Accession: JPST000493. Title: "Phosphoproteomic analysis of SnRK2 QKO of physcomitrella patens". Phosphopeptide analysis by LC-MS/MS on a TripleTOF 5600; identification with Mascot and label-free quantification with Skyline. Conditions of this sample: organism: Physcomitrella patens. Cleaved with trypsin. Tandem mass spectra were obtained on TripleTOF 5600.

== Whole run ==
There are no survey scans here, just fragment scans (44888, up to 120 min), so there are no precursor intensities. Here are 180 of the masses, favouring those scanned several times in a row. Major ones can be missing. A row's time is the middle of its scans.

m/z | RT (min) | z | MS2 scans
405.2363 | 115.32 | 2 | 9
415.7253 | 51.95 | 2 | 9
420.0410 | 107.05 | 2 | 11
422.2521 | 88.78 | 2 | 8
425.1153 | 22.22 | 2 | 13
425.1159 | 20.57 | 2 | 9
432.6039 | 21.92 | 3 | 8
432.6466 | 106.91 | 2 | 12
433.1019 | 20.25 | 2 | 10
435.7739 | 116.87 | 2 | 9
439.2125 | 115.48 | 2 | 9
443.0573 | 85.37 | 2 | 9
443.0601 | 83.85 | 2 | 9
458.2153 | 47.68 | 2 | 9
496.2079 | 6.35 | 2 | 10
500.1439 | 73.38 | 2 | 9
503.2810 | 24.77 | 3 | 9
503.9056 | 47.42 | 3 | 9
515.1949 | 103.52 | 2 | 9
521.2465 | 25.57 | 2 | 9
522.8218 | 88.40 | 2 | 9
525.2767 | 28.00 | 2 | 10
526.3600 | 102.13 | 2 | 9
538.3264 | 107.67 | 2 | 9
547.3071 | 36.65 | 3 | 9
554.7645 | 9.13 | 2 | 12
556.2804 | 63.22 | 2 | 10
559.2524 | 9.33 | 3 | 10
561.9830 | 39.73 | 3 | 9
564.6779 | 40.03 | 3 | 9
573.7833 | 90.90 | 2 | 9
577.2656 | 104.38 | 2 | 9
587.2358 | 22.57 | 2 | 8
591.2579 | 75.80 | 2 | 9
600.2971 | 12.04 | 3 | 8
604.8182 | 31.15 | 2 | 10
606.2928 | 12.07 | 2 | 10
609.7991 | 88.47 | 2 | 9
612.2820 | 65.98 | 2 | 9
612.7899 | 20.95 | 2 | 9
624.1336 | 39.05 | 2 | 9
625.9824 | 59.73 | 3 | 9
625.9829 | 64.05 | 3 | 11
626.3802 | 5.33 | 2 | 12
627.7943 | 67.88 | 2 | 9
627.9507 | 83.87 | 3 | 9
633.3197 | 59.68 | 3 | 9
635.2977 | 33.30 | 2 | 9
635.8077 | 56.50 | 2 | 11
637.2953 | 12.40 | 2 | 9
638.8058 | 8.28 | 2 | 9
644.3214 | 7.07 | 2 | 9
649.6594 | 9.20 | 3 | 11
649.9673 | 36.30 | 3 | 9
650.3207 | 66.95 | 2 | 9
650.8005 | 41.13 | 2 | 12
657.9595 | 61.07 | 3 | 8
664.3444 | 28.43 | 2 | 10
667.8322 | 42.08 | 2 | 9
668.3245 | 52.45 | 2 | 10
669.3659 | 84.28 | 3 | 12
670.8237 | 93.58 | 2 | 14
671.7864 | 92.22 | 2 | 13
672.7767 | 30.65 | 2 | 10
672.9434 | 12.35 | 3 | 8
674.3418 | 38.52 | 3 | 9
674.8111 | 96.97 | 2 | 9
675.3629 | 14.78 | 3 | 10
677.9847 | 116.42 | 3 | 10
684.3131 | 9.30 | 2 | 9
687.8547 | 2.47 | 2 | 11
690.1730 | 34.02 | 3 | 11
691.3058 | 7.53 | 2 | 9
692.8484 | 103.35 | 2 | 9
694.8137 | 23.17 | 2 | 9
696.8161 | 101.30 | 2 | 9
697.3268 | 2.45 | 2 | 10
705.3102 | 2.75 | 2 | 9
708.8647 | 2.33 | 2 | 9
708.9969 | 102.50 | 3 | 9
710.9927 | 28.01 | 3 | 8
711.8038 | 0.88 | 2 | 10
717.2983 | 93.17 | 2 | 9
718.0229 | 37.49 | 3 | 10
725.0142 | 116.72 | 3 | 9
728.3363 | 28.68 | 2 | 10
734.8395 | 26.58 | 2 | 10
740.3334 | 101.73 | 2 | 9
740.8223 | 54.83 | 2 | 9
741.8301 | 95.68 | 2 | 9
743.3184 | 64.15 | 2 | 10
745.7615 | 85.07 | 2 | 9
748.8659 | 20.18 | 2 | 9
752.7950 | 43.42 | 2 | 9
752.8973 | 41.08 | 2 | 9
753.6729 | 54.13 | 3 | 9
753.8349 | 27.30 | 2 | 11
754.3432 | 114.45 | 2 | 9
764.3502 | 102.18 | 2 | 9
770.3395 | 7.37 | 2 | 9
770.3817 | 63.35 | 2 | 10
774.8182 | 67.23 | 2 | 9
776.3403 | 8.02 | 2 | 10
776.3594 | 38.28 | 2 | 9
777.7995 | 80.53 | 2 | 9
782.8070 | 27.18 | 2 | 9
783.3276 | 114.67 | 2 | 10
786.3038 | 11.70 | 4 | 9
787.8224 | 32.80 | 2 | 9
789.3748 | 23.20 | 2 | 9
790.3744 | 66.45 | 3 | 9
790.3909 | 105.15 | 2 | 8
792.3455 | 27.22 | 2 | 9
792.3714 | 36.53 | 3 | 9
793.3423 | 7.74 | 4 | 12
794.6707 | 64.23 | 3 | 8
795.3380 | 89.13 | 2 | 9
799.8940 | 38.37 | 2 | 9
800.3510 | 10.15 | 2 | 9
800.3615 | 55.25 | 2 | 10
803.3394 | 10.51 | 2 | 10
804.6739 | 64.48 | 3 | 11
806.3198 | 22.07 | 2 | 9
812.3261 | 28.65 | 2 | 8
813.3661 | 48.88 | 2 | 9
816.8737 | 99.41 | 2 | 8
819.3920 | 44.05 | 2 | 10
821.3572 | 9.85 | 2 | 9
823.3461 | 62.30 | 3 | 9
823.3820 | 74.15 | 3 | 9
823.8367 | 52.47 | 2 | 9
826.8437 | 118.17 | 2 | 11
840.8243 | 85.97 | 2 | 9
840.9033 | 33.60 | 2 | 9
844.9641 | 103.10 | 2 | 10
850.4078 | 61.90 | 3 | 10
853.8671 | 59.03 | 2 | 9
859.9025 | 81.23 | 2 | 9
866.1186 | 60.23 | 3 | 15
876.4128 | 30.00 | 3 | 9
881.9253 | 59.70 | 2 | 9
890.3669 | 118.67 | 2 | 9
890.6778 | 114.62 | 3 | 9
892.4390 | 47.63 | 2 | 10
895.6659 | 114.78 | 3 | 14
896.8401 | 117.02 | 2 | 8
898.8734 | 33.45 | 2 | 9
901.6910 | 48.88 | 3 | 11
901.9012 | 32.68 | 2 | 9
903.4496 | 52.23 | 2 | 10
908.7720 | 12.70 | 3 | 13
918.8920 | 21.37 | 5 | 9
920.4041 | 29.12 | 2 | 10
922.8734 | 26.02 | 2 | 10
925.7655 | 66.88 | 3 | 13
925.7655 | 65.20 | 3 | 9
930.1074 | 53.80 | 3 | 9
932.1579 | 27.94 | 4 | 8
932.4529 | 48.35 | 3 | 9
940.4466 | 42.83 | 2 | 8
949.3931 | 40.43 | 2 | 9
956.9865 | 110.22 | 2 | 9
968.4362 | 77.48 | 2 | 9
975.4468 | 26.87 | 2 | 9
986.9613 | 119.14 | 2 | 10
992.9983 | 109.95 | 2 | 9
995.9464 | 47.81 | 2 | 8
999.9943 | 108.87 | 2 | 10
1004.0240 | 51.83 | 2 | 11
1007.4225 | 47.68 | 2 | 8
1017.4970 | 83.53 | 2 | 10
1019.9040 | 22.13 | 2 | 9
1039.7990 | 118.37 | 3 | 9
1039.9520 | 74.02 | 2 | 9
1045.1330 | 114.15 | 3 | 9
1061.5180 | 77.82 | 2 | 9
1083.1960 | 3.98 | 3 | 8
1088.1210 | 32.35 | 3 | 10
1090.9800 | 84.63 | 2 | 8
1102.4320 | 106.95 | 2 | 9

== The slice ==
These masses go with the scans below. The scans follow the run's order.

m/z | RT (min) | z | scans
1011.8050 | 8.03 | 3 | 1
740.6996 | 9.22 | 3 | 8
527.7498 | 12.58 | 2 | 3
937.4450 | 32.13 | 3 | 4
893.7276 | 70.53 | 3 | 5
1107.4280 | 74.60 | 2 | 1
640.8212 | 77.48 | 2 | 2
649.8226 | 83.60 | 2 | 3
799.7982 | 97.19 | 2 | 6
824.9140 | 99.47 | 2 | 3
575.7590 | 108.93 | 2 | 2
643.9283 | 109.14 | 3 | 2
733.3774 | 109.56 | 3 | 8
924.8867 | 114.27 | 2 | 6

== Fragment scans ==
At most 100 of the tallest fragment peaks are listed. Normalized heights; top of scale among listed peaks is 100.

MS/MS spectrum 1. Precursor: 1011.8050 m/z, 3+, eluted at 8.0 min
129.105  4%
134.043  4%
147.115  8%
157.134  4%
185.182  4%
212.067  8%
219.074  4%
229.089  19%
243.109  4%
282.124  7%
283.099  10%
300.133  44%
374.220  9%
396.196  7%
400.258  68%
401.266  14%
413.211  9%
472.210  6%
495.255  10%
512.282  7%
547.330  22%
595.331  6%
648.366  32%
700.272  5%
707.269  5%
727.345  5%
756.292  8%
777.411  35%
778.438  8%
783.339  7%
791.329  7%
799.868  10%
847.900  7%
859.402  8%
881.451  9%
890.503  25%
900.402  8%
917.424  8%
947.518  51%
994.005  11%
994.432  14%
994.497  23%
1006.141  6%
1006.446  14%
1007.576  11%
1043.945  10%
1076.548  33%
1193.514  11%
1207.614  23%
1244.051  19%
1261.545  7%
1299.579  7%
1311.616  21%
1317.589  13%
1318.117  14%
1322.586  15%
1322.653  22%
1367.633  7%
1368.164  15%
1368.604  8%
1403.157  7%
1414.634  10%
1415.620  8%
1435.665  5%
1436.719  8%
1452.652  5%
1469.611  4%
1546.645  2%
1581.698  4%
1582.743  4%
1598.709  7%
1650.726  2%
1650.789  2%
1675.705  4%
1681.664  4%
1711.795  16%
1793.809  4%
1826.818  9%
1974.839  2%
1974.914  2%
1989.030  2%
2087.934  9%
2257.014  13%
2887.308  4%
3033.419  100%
Peptide: NNAIVC[Carbamidomethyl]NIGHFDNEIDMEGLETFPGVK (confident, 99%)
Fragment matches: 147.115 (y1), 400.258 (y4), 547.330 (y5), 648.366 (y6), 777.411 (y7), 890.503 (y8), 947.518 (y9), 1076.548 (y10), 1207.614 (y11), 1322.653 (y12), 1793.809 (y16), 1261.545 (y22^2), 1367.633 (y24^2), 1403.157 (y25^2), 229.089 (b2), 300.133 (b3), 413.211 (b4), 512.282 (b5), 1598.709 (b14), 799.868 (b14^2), 1711.795 (b15), 1826.818 (b16), 1043.945 (b18^2), 2257.014 (b20), 1193.514 (b21^2), 1244.051 (b22^2), 1317.589 (b23^2), 2887.308 (b26), 212.067 (b2-17), 282.124 (b3-18), 283.099 (b3-17), 396.196 (b4-17), 495.255 (b5-17), 1452.652 (b13-17), 1581.698 (b14-17), 791.329 (b14-17^2), 1435.665 (b26-17^2), 1006.141 (prec-17^3), 3033.419 (prec)

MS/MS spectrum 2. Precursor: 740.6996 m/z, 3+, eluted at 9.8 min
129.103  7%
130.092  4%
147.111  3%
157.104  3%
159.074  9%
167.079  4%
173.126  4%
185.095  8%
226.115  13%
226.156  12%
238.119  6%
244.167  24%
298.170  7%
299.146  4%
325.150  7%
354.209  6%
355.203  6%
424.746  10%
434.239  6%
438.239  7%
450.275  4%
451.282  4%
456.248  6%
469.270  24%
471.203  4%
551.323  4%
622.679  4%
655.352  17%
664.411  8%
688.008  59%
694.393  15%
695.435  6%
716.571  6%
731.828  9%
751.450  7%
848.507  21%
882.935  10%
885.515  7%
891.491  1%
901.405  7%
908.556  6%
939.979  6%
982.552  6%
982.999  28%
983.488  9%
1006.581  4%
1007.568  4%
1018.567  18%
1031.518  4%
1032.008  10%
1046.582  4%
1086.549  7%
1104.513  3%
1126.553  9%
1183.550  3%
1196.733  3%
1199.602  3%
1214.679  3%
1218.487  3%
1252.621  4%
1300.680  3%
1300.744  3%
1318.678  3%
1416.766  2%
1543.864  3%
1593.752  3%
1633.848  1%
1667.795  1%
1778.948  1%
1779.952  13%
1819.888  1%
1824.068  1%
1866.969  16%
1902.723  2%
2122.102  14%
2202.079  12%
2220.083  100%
Peptide: GTPSLTPRLT[Phospho]PTGS[Phospho]PKPQPK (tentative, 40%) / GTPSLT[Phospho]PRLTPTGS[Phospho]PKPQPK (doubtful, 35%) / GTPSLTPRLT[Phospho]PT[Phospho]GSPKPQPK (doubtful, 5%) / GTPSLT[Phospho]PRLTPT[Phospho]GSPKPQPK (doubtful, 5%)
Fragment matches under the best match: 147.111 (y1), 244.167 (y2), 469.270 (y4), 882.935 (y15^2), 982.999 (y17^2), 1031.518 (y18^2), 159.074 (b2), 456.248 (b5), 129.103 (y1-18), 226.156 (y2-18), 355.203 (y3-17), 901.405 (y8-17), 1018.567 (y10-98), 1199.602 (y11-98), 1779.952 (y16-98), 1866.969 (y17-98), 238.119 (b3-18), 325.150 (b4-18), 438.239 (b5-18), 1006.581 (b10-98), 1086.549 (b10-18), 939.979 (b18-98^2), 2220.083 (prec)

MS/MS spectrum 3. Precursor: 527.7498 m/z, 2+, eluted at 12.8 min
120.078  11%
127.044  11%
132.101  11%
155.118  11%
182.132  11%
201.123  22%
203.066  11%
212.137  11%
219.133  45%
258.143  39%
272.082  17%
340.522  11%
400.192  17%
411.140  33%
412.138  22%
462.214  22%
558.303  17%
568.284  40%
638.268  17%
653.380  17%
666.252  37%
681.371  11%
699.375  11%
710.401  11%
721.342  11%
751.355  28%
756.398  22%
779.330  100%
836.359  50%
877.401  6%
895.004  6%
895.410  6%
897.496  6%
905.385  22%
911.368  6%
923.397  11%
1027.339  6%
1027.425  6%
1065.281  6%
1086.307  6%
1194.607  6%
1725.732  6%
Peptide: SRSS[Phospho]PALGSL (tentative, 55%) / SRS[Phospho]SPALGSL (doubtful, 25%) / S[Phospho]RSSPALGSL (doubtful, 15%)
Fragment matches under the best match: 132.101 (y1), 219.133 (y2), 666.252 (b6), 779.330 (b7), 836.359 (b8), 923.397 (b9), 201.123 (y2-18), 258.143 (y3-18), 400.192 (b4-98), 568.284 (b6-98), 681.371 (b7-98), 905.385 (b9-18)

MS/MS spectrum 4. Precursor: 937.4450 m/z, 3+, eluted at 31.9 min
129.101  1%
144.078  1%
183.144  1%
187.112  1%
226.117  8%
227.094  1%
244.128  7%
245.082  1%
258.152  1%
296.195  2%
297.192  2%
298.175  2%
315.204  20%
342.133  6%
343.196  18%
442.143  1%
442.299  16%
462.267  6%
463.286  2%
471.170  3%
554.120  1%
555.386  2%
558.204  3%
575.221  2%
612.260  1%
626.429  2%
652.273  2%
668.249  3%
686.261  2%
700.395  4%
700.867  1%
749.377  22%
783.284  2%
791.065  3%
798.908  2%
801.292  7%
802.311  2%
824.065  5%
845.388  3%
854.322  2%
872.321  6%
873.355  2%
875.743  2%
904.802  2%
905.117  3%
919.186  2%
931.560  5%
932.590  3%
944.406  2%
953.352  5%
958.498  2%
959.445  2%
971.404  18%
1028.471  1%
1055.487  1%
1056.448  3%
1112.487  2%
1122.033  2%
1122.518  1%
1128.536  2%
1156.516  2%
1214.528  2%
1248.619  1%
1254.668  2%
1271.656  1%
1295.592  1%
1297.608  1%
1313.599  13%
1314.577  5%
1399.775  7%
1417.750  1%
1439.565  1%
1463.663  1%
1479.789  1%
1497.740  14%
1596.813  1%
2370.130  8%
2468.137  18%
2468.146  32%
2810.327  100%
Peptide: VSGVPEDESQDAVPSSQS[Phospho]PAHAIPVVK (tentative, 60%) / VSGVPEDESQDAVPSS[Phospho]QSPAHAIPVVK (doubtful, 15%) / VSGVPEDESQDAVPS[Phospho]SQSPAHAIPVVK (doubtful, 10%)
Fragment matches under the best match: 442.299 (y4), 555.386 (y5), 626.429 (y6), 931.560 (y9), 1497.740 (y14), 749.377 (y14^2), 1596.813 (y15), 798.908 (y15^2), 2468.137 (y23), 244.128 (b3), 343.196 (b4), 1028.471 (b10), 1214.528 (b12), 1313.599 (b13), 129.101 (y1-18), 1399.775 (y14-98), 700.395 (y14-98^2), 1055.487 (y20-17^2), 2370.130 (y23-98), 226.117 (b3-18), 1295.592 (b13-18), 315.204 (a4), 904.802 (prec-98^3), 2810.327 (prec), 296.195 (internal PVV), 471.170 (internal PEDE), 558.204 (internal PEDES), 686.261 (internal PEDESQ)

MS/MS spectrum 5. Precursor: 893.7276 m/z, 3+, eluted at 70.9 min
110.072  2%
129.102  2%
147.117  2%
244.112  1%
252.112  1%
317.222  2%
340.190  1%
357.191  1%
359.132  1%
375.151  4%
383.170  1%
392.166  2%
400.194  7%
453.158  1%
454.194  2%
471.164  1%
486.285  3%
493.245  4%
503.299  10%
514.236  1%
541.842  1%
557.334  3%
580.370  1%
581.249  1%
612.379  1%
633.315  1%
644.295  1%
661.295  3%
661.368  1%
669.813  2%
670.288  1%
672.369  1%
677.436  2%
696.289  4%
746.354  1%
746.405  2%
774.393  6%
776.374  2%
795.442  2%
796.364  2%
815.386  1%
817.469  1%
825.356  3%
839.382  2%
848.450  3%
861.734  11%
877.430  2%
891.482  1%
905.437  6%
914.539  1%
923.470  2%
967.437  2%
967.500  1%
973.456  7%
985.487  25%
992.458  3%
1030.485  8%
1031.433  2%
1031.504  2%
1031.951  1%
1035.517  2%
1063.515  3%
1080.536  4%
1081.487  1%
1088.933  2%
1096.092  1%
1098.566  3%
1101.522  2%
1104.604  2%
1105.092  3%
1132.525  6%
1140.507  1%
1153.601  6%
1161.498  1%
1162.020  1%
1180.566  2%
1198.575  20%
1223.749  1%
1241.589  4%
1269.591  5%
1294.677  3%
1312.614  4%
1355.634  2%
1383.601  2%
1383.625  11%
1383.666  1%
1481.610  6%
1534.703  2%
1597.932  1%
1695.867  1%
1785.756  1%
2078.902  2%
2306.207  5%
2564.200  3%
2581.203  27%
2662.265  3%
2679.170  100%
Peptide: RGADGGFIMSAS[Phospho]HNPAGPEEDWGIK (confident, 98%)
Fragment matches: 317.222 (y3), 503.299 (y4), 973.456 (y8), 1030.485 (y9), 1101.522 (y10), 1198.575 (y11), 1312.614 (y12), 1140.507 (y21^2), 400.194 (b4), 514.236 (b6), 661.295 (b7), 774.393 (b8), 905.437 (b9), 992.458 (b10), 1063.515 (b11), 1481.610 (b14), 825.356 (b16^2), 1031.433 (b20^2), 1088.933 (b21^2), 129.102 (y1-18), 1180.566 (y11-18), 383.170 (b4-17), 1132.525 (b12-98), 1269.591 (b13-98), 1383.625 (b14-98), 776.374 (b16-98^2), 1785.756 (b18-18), 2078.902 (b21-98), 1161.498 (b23-98^2), 633.315 (a7), 877.430 (a9), 2679.170 (prec), 357.191 (internal WGI), 110.072 (imm(H))

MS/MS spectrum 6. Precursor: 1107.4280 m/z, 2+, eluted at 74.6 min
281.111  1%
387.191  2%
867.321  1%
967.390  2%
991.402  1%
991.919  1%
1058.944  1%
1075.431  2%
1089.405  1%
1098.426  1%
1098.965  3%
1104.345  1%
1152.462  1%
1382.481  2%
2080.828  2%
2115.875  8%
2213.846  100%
Peptide: KEEPKEES[Phospho]DDDM[Oxidation]GFSLFD (fairly confident, 90%)
Fragment matches: 281.111 (y2), 387.191 (b3), 1152.462 (b9), 1382.481 (b11), 867.321 (b14^2), 967.390 (b16^2), 2080.828 (b17), 991.919 (b17-98^2), 1075.431 (prec-64^2), 1098.426 (prec-18^2)

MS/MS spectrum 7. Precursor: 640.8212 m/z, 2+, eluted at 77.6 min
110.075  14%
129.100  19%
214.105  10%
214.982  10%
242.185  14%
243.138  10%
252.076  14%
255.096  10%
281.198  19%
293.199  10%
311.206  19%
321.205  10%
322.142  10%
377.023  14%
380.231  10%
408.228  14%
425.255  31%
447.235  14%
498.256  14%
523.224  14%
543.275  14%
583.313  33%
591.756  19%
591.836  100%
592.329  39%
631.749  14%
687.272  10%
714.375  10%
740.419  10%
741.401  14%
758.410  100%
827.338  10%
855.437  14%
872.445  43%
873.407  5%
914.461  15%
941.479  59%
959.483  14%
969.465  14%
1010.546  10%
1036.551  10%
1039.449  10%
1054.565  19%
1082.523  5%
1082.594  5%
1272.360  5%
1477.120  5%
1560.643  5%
Peptide: KLS[Phospho]NPTLGTNR (confident, 99%)
Fragment matches: 758.410 (y7), 872.445 (y8), 1039.449 (y9), 242.185 (b2), 523.224 (b4), 941.479 (y9-98), 1054.565 (y10-98), 311.206 (b3-98), 591.836 (prec-98^2)

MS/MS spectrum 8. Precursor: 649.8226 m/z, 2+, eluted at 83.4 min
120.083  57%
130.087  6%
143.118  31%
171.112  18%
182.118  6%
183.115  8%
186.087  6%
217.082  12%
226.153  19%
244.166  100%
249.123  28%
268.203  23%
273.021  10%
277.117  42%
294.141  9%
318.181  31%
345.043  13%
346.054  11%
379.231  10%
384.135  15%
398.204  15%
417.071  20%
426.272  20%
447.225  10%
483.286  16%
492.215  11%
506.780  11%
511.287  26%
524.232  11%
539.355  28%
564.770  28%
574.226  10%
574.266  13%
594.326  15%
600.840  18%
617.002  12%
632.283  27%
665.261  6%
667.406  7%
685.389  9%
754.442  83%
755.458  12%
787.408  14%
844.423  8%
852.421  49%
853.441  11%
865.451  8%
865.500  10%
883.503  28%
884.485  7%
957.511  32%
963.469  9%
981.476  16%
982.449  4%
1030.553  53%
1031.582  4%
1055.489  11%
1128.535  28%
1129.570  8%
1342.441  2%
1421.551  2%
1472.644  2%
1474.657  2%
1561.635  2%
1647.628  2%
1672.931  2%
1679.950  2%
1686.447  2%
Peptide: GIFESQLS[Phospho]IPK (confident, 99%)
Fragment matches: 244.166 (y2), 852.421 (y7), 981.476 (y8), 1128.535 (y9), 564.770 (y9^2), 171.112 (b2), 318.181 (b3), 447.225 (b4), 1055.489 (b9), 130.087 (y1-17), 226.153 (y2-18), 426.272 (y4-98), 539.355 (y5-98), 667.406 (y6-98), 754.442 (y7-98), 883.503 (y8-98), 963.469 (y8-18), 1030.553 (y9-98), 844.423 (b8-98), 957.511 (b9-98), 143.118 (a2), 600.840 (prec-98^2), 217.082 (internal ES), 249.123 (internal FE-28), 277.117 (internal FE), 120.083 (imm(F))

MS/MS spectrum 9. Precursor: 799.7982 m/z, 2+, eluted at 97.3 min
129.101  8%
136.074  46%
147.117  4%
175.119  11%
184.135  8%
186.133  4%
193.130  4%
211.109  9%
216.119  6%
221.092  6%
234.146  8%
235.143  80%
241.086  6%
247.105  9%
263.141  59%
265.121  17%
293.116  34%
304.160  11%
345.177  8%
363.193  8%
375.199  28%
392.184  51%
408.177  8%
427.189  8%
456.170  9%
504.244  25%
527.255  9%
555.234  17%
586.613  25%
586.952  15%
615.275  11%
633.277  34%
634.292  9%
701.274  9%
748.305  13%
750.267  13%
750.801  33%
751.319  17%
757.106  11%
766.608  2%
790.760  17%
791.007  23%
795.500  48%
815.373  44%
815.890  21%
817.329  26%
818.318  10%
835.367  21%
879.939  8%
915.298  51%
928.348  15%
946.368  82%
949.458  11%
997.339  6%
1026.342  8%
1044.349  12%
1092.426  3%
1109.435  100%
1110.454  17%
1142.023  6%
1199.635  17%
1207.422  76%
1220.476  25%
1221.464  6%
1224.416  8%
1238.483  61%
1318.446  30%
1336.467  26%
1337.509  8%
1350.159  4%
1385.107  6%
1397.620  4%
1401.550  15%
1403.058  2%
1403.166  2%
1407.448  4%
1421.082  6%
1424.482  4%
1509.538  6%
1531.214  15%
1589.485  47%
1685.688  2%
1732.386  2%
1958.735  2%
Peptide: VYEYES[Phospho]DEEAER (confident, 99%)
Fragment matches: 175.119 (y1), 304.160 (y2), 375.199 (y3), 504.244 (y4), 633.277 (y5), 748.305 (y6), 915.298 (y7), 1044.349 (y8), 1207.422 (y9), 1336.467 (y10), 750.267 (y11^2), 263.141 (b2), 392.184 (b3), 1224.416 (b9), 1424.482 (b11), 615.275 (y5-18), 817.329 (y7-98), 946.368 (y8-98), 1026.342 (y8-18), 1109.435 (y9-98), 555.234 (y9-98^2), 1238.483 (y10-98), 1318.446 (y10-18), 1401.550 (y11-98), 701.274 (y11-98^2), 235.143 (a2), 750.801 (prec-98^2), 265.121 (internal YE-28), 293.116 (internal YE), 136.074 (imm(Y))

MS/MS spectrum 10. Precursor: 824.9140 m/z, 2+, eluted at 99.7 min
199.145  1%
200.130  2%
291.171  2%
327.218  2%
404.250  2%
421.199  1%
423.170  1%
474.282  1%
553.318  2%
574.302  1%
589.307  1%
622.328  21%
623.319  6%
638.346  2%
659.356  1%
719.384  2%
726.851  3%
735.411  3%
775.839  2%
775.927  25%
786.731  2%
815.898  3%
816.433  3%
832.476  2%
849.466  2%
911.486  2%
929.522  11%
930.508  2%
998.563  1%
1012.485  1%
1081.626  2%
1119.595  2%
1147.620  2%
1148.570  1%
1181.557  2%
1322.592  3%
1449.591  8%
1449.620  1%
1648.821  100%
Peptide: GRIPES[Phospho]PPPPHLGSK (confident, 99%)
Fragment matches: 291.171 (y3), 404.250 (y4), 735.411 (y7), 832.476 (y8), 929.522 (y9), 1322.592 (y12), 327.218 (b3), 553.318 (b5), 998.563 (y10-98), 622.328 (b6-98), 719.384 (b7-98), 816.433 (b8-98), 1147.620 (b11-98), 574.302 (b11-98^2), 659.356 (b13-98^2), 775.927 (prec-98^2), 815.898 (prec-18^2), 1648.821 (prec)

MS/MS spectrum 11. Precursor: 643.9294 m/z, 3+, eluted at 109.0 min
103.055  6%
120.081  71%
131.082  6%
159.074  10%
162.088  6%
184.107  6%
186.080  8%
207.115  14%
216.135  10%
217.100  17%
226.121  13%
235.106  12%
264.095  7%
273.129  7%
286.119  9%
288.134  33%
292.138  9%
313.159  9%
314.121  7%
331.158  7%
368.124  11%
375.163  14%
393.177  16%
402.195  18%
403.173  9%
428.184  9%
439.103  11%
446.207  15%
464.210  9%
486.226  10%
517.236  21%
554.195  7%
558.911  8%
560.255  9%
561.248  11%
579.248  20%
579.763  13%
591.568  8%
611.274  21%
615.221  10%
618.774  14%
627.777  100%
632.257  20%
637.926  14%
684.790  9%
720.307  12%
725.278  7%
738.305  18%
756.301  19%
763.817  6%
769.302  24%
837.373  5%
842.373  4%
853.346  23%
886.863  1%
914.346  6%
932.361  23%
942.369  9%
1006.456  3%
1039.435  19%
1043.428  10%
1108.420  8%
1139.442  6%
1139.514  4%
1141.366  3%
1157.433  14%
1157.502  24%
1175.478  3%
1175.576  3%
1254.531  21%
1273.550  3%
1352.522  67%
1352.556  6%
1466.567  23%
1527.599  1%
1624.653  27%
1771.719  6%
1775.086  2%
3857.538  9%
Peptide: ASFSANPPQYHDDADS[Phospho]K (fairly confident, 95%)
Fragment matches: 1352.522 (y11), 1466.567 (y12), 769.302 (y13^2), 1624.653 (y14), 1771.719 (y15), 159.074 (b2), 393.177 (b4), 464.210 (b5), 216.135 (y2-98), 331.158 (y3-98), 402.195 (y4-98), 632.257 (y6-98), 932.361 (y8-98), 1141.366 (y9-17), 1157.502 (y10-98), 579.248 (y10-98^2), 1254.531 (y11-98), 627.777 (y11-98^2), 684.790 (y12-98^2), 725.278 (y12-17^2), 720.307 (y13-98^2), 763.817 (y14-98^2), 837.373 (y15-98^2), 288.134 (b3-18), 375.163 (b4-18), 446.207 (b5-18), 560.255 (b6-18), 131.082 (a2), 611.274 (prec-98^3), 637.926 (prec-18^3), 207.115 (internal SF-28), 217.100 (internal SF-18), 226.121 (internal PQ), 235.106 (internal SF), 368.124 (internal HDD), 756.301 (internal PQYHDD), 120.081 (imm(F))

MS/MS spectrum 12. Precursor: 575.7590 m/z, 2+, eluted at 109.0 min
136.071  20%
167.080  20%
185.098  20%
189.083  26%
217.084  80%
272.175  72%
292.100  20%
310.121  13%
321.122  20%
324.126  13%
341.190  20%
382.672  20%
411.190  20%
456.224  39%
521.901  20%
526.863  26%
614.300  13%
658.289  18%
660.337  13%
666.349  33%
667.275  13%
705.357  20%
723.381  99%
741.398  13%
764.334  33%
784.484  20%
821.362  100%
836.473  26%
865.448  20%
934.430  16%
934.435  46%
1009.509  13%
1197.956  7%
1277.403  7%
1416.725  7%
Peptide: SEIGPIDS[Phospho]PR (confident, 98%)
Fragment matches: 272.175 (y2), 667.275 (y5), 764.334 (y6), 382.672 (y6^2), 821.362 (y7), 934.435 (y8), 217.084 (b2), 341.190 (y3-98), 456.224 (y4-98), 666.349 (y6-98), 723.381 (y7-98), 836.473 (y8-98)

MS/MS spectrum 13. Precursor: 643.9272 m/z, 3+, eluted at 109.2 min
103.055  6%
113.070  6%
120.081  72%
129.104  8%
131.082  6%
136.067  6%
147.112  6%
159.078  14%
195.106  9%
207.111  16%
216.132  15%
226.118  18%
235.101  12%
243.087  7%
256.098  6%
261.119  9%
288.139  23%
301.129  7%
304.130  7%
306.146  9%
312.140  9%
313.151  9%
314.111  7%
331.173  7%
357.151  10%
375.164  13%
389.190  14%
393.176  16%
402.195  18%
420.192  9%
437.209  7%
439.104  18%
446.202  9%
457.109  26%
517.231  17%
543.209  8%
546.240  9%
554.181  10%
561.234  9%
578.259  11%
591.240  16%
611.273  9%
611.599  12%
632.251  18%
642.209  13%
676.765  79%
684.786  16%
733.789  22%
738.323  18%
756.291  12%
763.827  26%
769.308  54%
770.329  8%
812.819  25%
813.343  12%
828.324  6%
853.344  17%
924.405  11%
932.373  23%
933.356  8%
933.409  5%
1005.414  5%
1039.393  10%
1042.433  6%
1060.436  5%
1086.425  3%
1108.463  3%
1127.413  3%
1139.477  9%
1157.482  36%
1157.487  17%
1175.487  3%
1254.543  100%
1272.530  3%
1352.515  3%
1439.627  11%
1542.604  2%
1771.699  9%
Same precursor as scan 11 and at about the same time. The peaks in common include that scan's b2, b4, y11, y13^2 and y15.
Peptide: ASFSANPPQYHDDADS[Phospho]K (confident, 99%)
Fragment matches: 147.112 (y1), 314.111 (y2), 1352.515 (y11), 676.765 (y11^2), 733.789 (y12^2), 769.308 (y13^2), 812.819 (y14^2), 1771.699 (y15), 591.240 (y15^3), 159.078 (b2), 306.146 (b3), 393.176 (b4), 578.259 (b6), 129.104 (y1-18), 216.132 (y2-98), 402.195 (y4-98), 517.231 (y5-98), 632.251 (y6-98), 932.373 (y8-98), 1060.436 (y9-98), 1157.487 (y10-98), 1254.543 (y11-98), 684.786 (y12-98^2), 1439.627 (y13-98), 763.827 (y14-98^2), 288.139 (b3-18), 375.164 (b4-18), 446.202 (b5-18), 561.234 (b6-17), 131.082 (a2), 611.273 (prec-98^3), 226.118 (internal PQ), 301.129 (internal YH), 420.192 (internal FSAN), 738.323 (internal PPQYHD), 120.081 (imm(F))

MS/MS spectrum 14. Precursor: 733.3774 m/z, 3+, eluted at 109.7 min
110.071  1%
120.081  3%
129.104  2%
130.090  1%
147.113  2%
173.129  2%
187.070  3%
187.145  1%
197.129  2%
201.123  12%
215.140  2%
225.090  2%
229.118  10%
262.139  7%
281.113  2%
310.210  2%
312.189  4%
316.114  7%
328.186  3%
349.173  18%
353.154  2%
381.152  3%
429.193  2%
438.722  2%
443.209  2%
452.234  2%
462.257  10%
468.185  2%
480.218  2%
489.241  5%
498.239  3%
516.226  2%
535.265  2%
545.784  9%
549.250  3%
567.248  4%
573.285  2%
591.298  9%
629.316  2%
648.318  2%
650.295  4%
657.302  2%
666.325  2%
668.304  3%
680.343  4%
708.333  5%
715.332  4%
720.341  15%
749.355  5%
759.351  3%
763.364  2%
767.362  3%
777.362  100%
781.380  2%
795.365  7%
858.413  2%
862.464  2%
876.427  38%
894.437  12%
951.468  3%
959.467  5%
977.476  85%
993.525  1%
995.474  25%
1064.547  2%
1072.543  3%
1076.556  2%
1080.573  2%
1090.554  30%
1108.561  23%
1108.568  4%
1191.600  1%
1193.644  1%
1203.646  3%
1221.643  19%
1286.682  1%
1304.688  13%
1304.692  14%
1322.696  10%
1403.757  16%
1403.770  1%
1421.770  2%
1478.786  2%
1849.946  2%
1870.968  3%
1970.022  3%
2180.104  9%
Peptide: DLVDAGHSVTILTVGEELSDK (confident, 99%)
Fragment matches: 147.113 (y1), 262.139 (y2), 349.173 (y3), 462.257 (y4), 591.298 (y5), 720.341 (y6), 777.362 (y7), 876.427 (y8), 438.722 (y8^2), 977.476 (y9), 489.241 (y9^2), 1090.554 (y10), 545.784 (y10^2), 1203.646 (y11), 1304.692 (y12), 1403.757 (y13), 1870.968 (y18), 1970.022 (y19), 229.118 (b2), 328.186 (b3), 443.209 (b4), 708.333 (b7), 795.365 (b8), 894.437 (b9), 995.474 (b10), 498.239 (b10^2), 1108.561 (b11), 1221.643 (b12), 1322.696 (b13), 1421.770 (b14), 1478.786 (b15), 1849.946 (b18), 573.285 (y5-18), 759.351 (y7-18), 858.413 (y8-18), 959.467 (y9-18), 1072.543 (y10-18), 1286.682 (y12-18), 1304.688 (b13-18), 201.123 (a2), 767.362 (a8), 1080.573 (a11), 1193.644 (a12), 187.070 (internal DA), 187.145 (internal TI-28), 197.129 (internal TI-18), 215.140 (internal TI), 316.114 (internal GEE), 353.154 (internal AGHS), 381.152 (internal DAGH), 110.071 (imm(H))

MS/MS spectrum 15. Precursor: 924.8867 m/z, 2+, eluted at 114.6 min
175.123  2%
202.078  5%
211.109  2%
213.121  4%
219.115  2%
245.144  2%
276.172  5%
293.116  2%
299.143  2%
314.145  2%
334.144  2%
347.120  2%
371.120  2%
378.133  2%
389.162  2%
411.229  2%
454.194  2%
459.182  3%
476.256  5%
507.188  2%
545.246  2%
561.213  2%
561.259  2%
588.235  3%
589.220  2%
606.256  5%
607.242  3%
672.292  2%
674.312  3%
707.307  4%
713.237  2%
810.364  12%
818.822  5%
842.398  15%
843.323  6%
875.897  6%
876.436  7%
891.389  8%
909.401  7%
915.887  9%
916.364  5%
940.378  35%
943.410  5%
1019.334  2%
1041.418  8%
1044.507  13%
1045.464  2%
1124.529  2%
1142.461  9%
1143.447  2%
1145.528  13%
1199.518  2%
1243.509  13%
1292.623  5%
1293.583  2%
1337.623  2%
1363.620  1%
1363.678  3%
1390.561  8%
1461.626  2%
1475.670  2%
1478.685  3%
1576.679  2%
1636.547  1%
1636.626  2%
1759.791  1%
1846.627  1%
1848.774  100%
Peptide: SNADAFTTTPAES[Phospho]AETR (fairly confident, 90%) / SNADAFTTTPAESAET[Phospho]R (doubtful, 10%)
Fragment matches under the best match: 843.323 (y7), 940.378 (y8), 1041.418 (y9), 1142.461 (y10), 1243.509 (y11), 1390.561 (y12), 1461.626 (y13), 1576.679 (y14), 459.182 (b5), 606.256 (b6), 707.307 (b7), 909.401 (b9), 674.312 (y6-98), 842.398 (y8-98), 1044.507 (y10-98), 1145.528 (y11-98), 1292.623 (y12-98), 1478.685 (y14-98), 371.120 (b4-17), 588.235 (b6-18), 589.220 (b6-17), 891.389 (b9-18), 875.897 (prec-98^2), 915.887 (prec-18^2), 916.364 (prec-17^2), 1848.774 (prec)

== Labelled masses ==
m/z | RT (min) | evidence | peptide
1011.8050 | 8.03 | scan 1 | NNAIVC[Carbamidomethyl]NIGHFDNEIDMEGLETFPGVK
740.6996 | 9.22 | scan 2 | GTPSLTPRLT[Phospho]PTGS[Phospho]PKPQPK (site uncertain)
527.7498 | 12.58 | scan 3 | SRSS[Phospho]PALGSL (site uncertain)
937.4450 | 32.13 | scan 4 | VSGVPEDESQDAVPSSQS[Phospho]PAHAIPVVK (site uncertain)
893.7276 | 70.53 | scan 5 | RGADGGFIMSAS[Phospho]HNPAGPEEDWGIK
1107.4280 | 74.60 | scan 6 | KEEPKEES[Phospho]DDDM[Oxidation]GFSLFD
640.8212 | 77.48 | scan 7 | KLS[Phospho]NPTLGTNR
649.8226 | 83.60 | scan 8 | GIFESQLS[Phospho]IPK
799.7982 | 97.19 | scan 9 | VYEYES[Phospho]DEEAER
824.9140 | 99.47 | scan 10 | GRIPES[Phospho]PPPPHLGSK
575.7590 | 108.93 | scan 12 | SEIGPIDS[Phospho]PR
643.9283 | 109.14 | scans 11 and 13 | ASFSANPPQYHDDADS[Phospho]K
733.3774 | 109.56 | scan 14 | DLVDAGHSVTILTVGEELSDK
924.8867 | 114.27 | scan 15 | SNADAFTTTPAES[Phospho]AETR (site uncertain)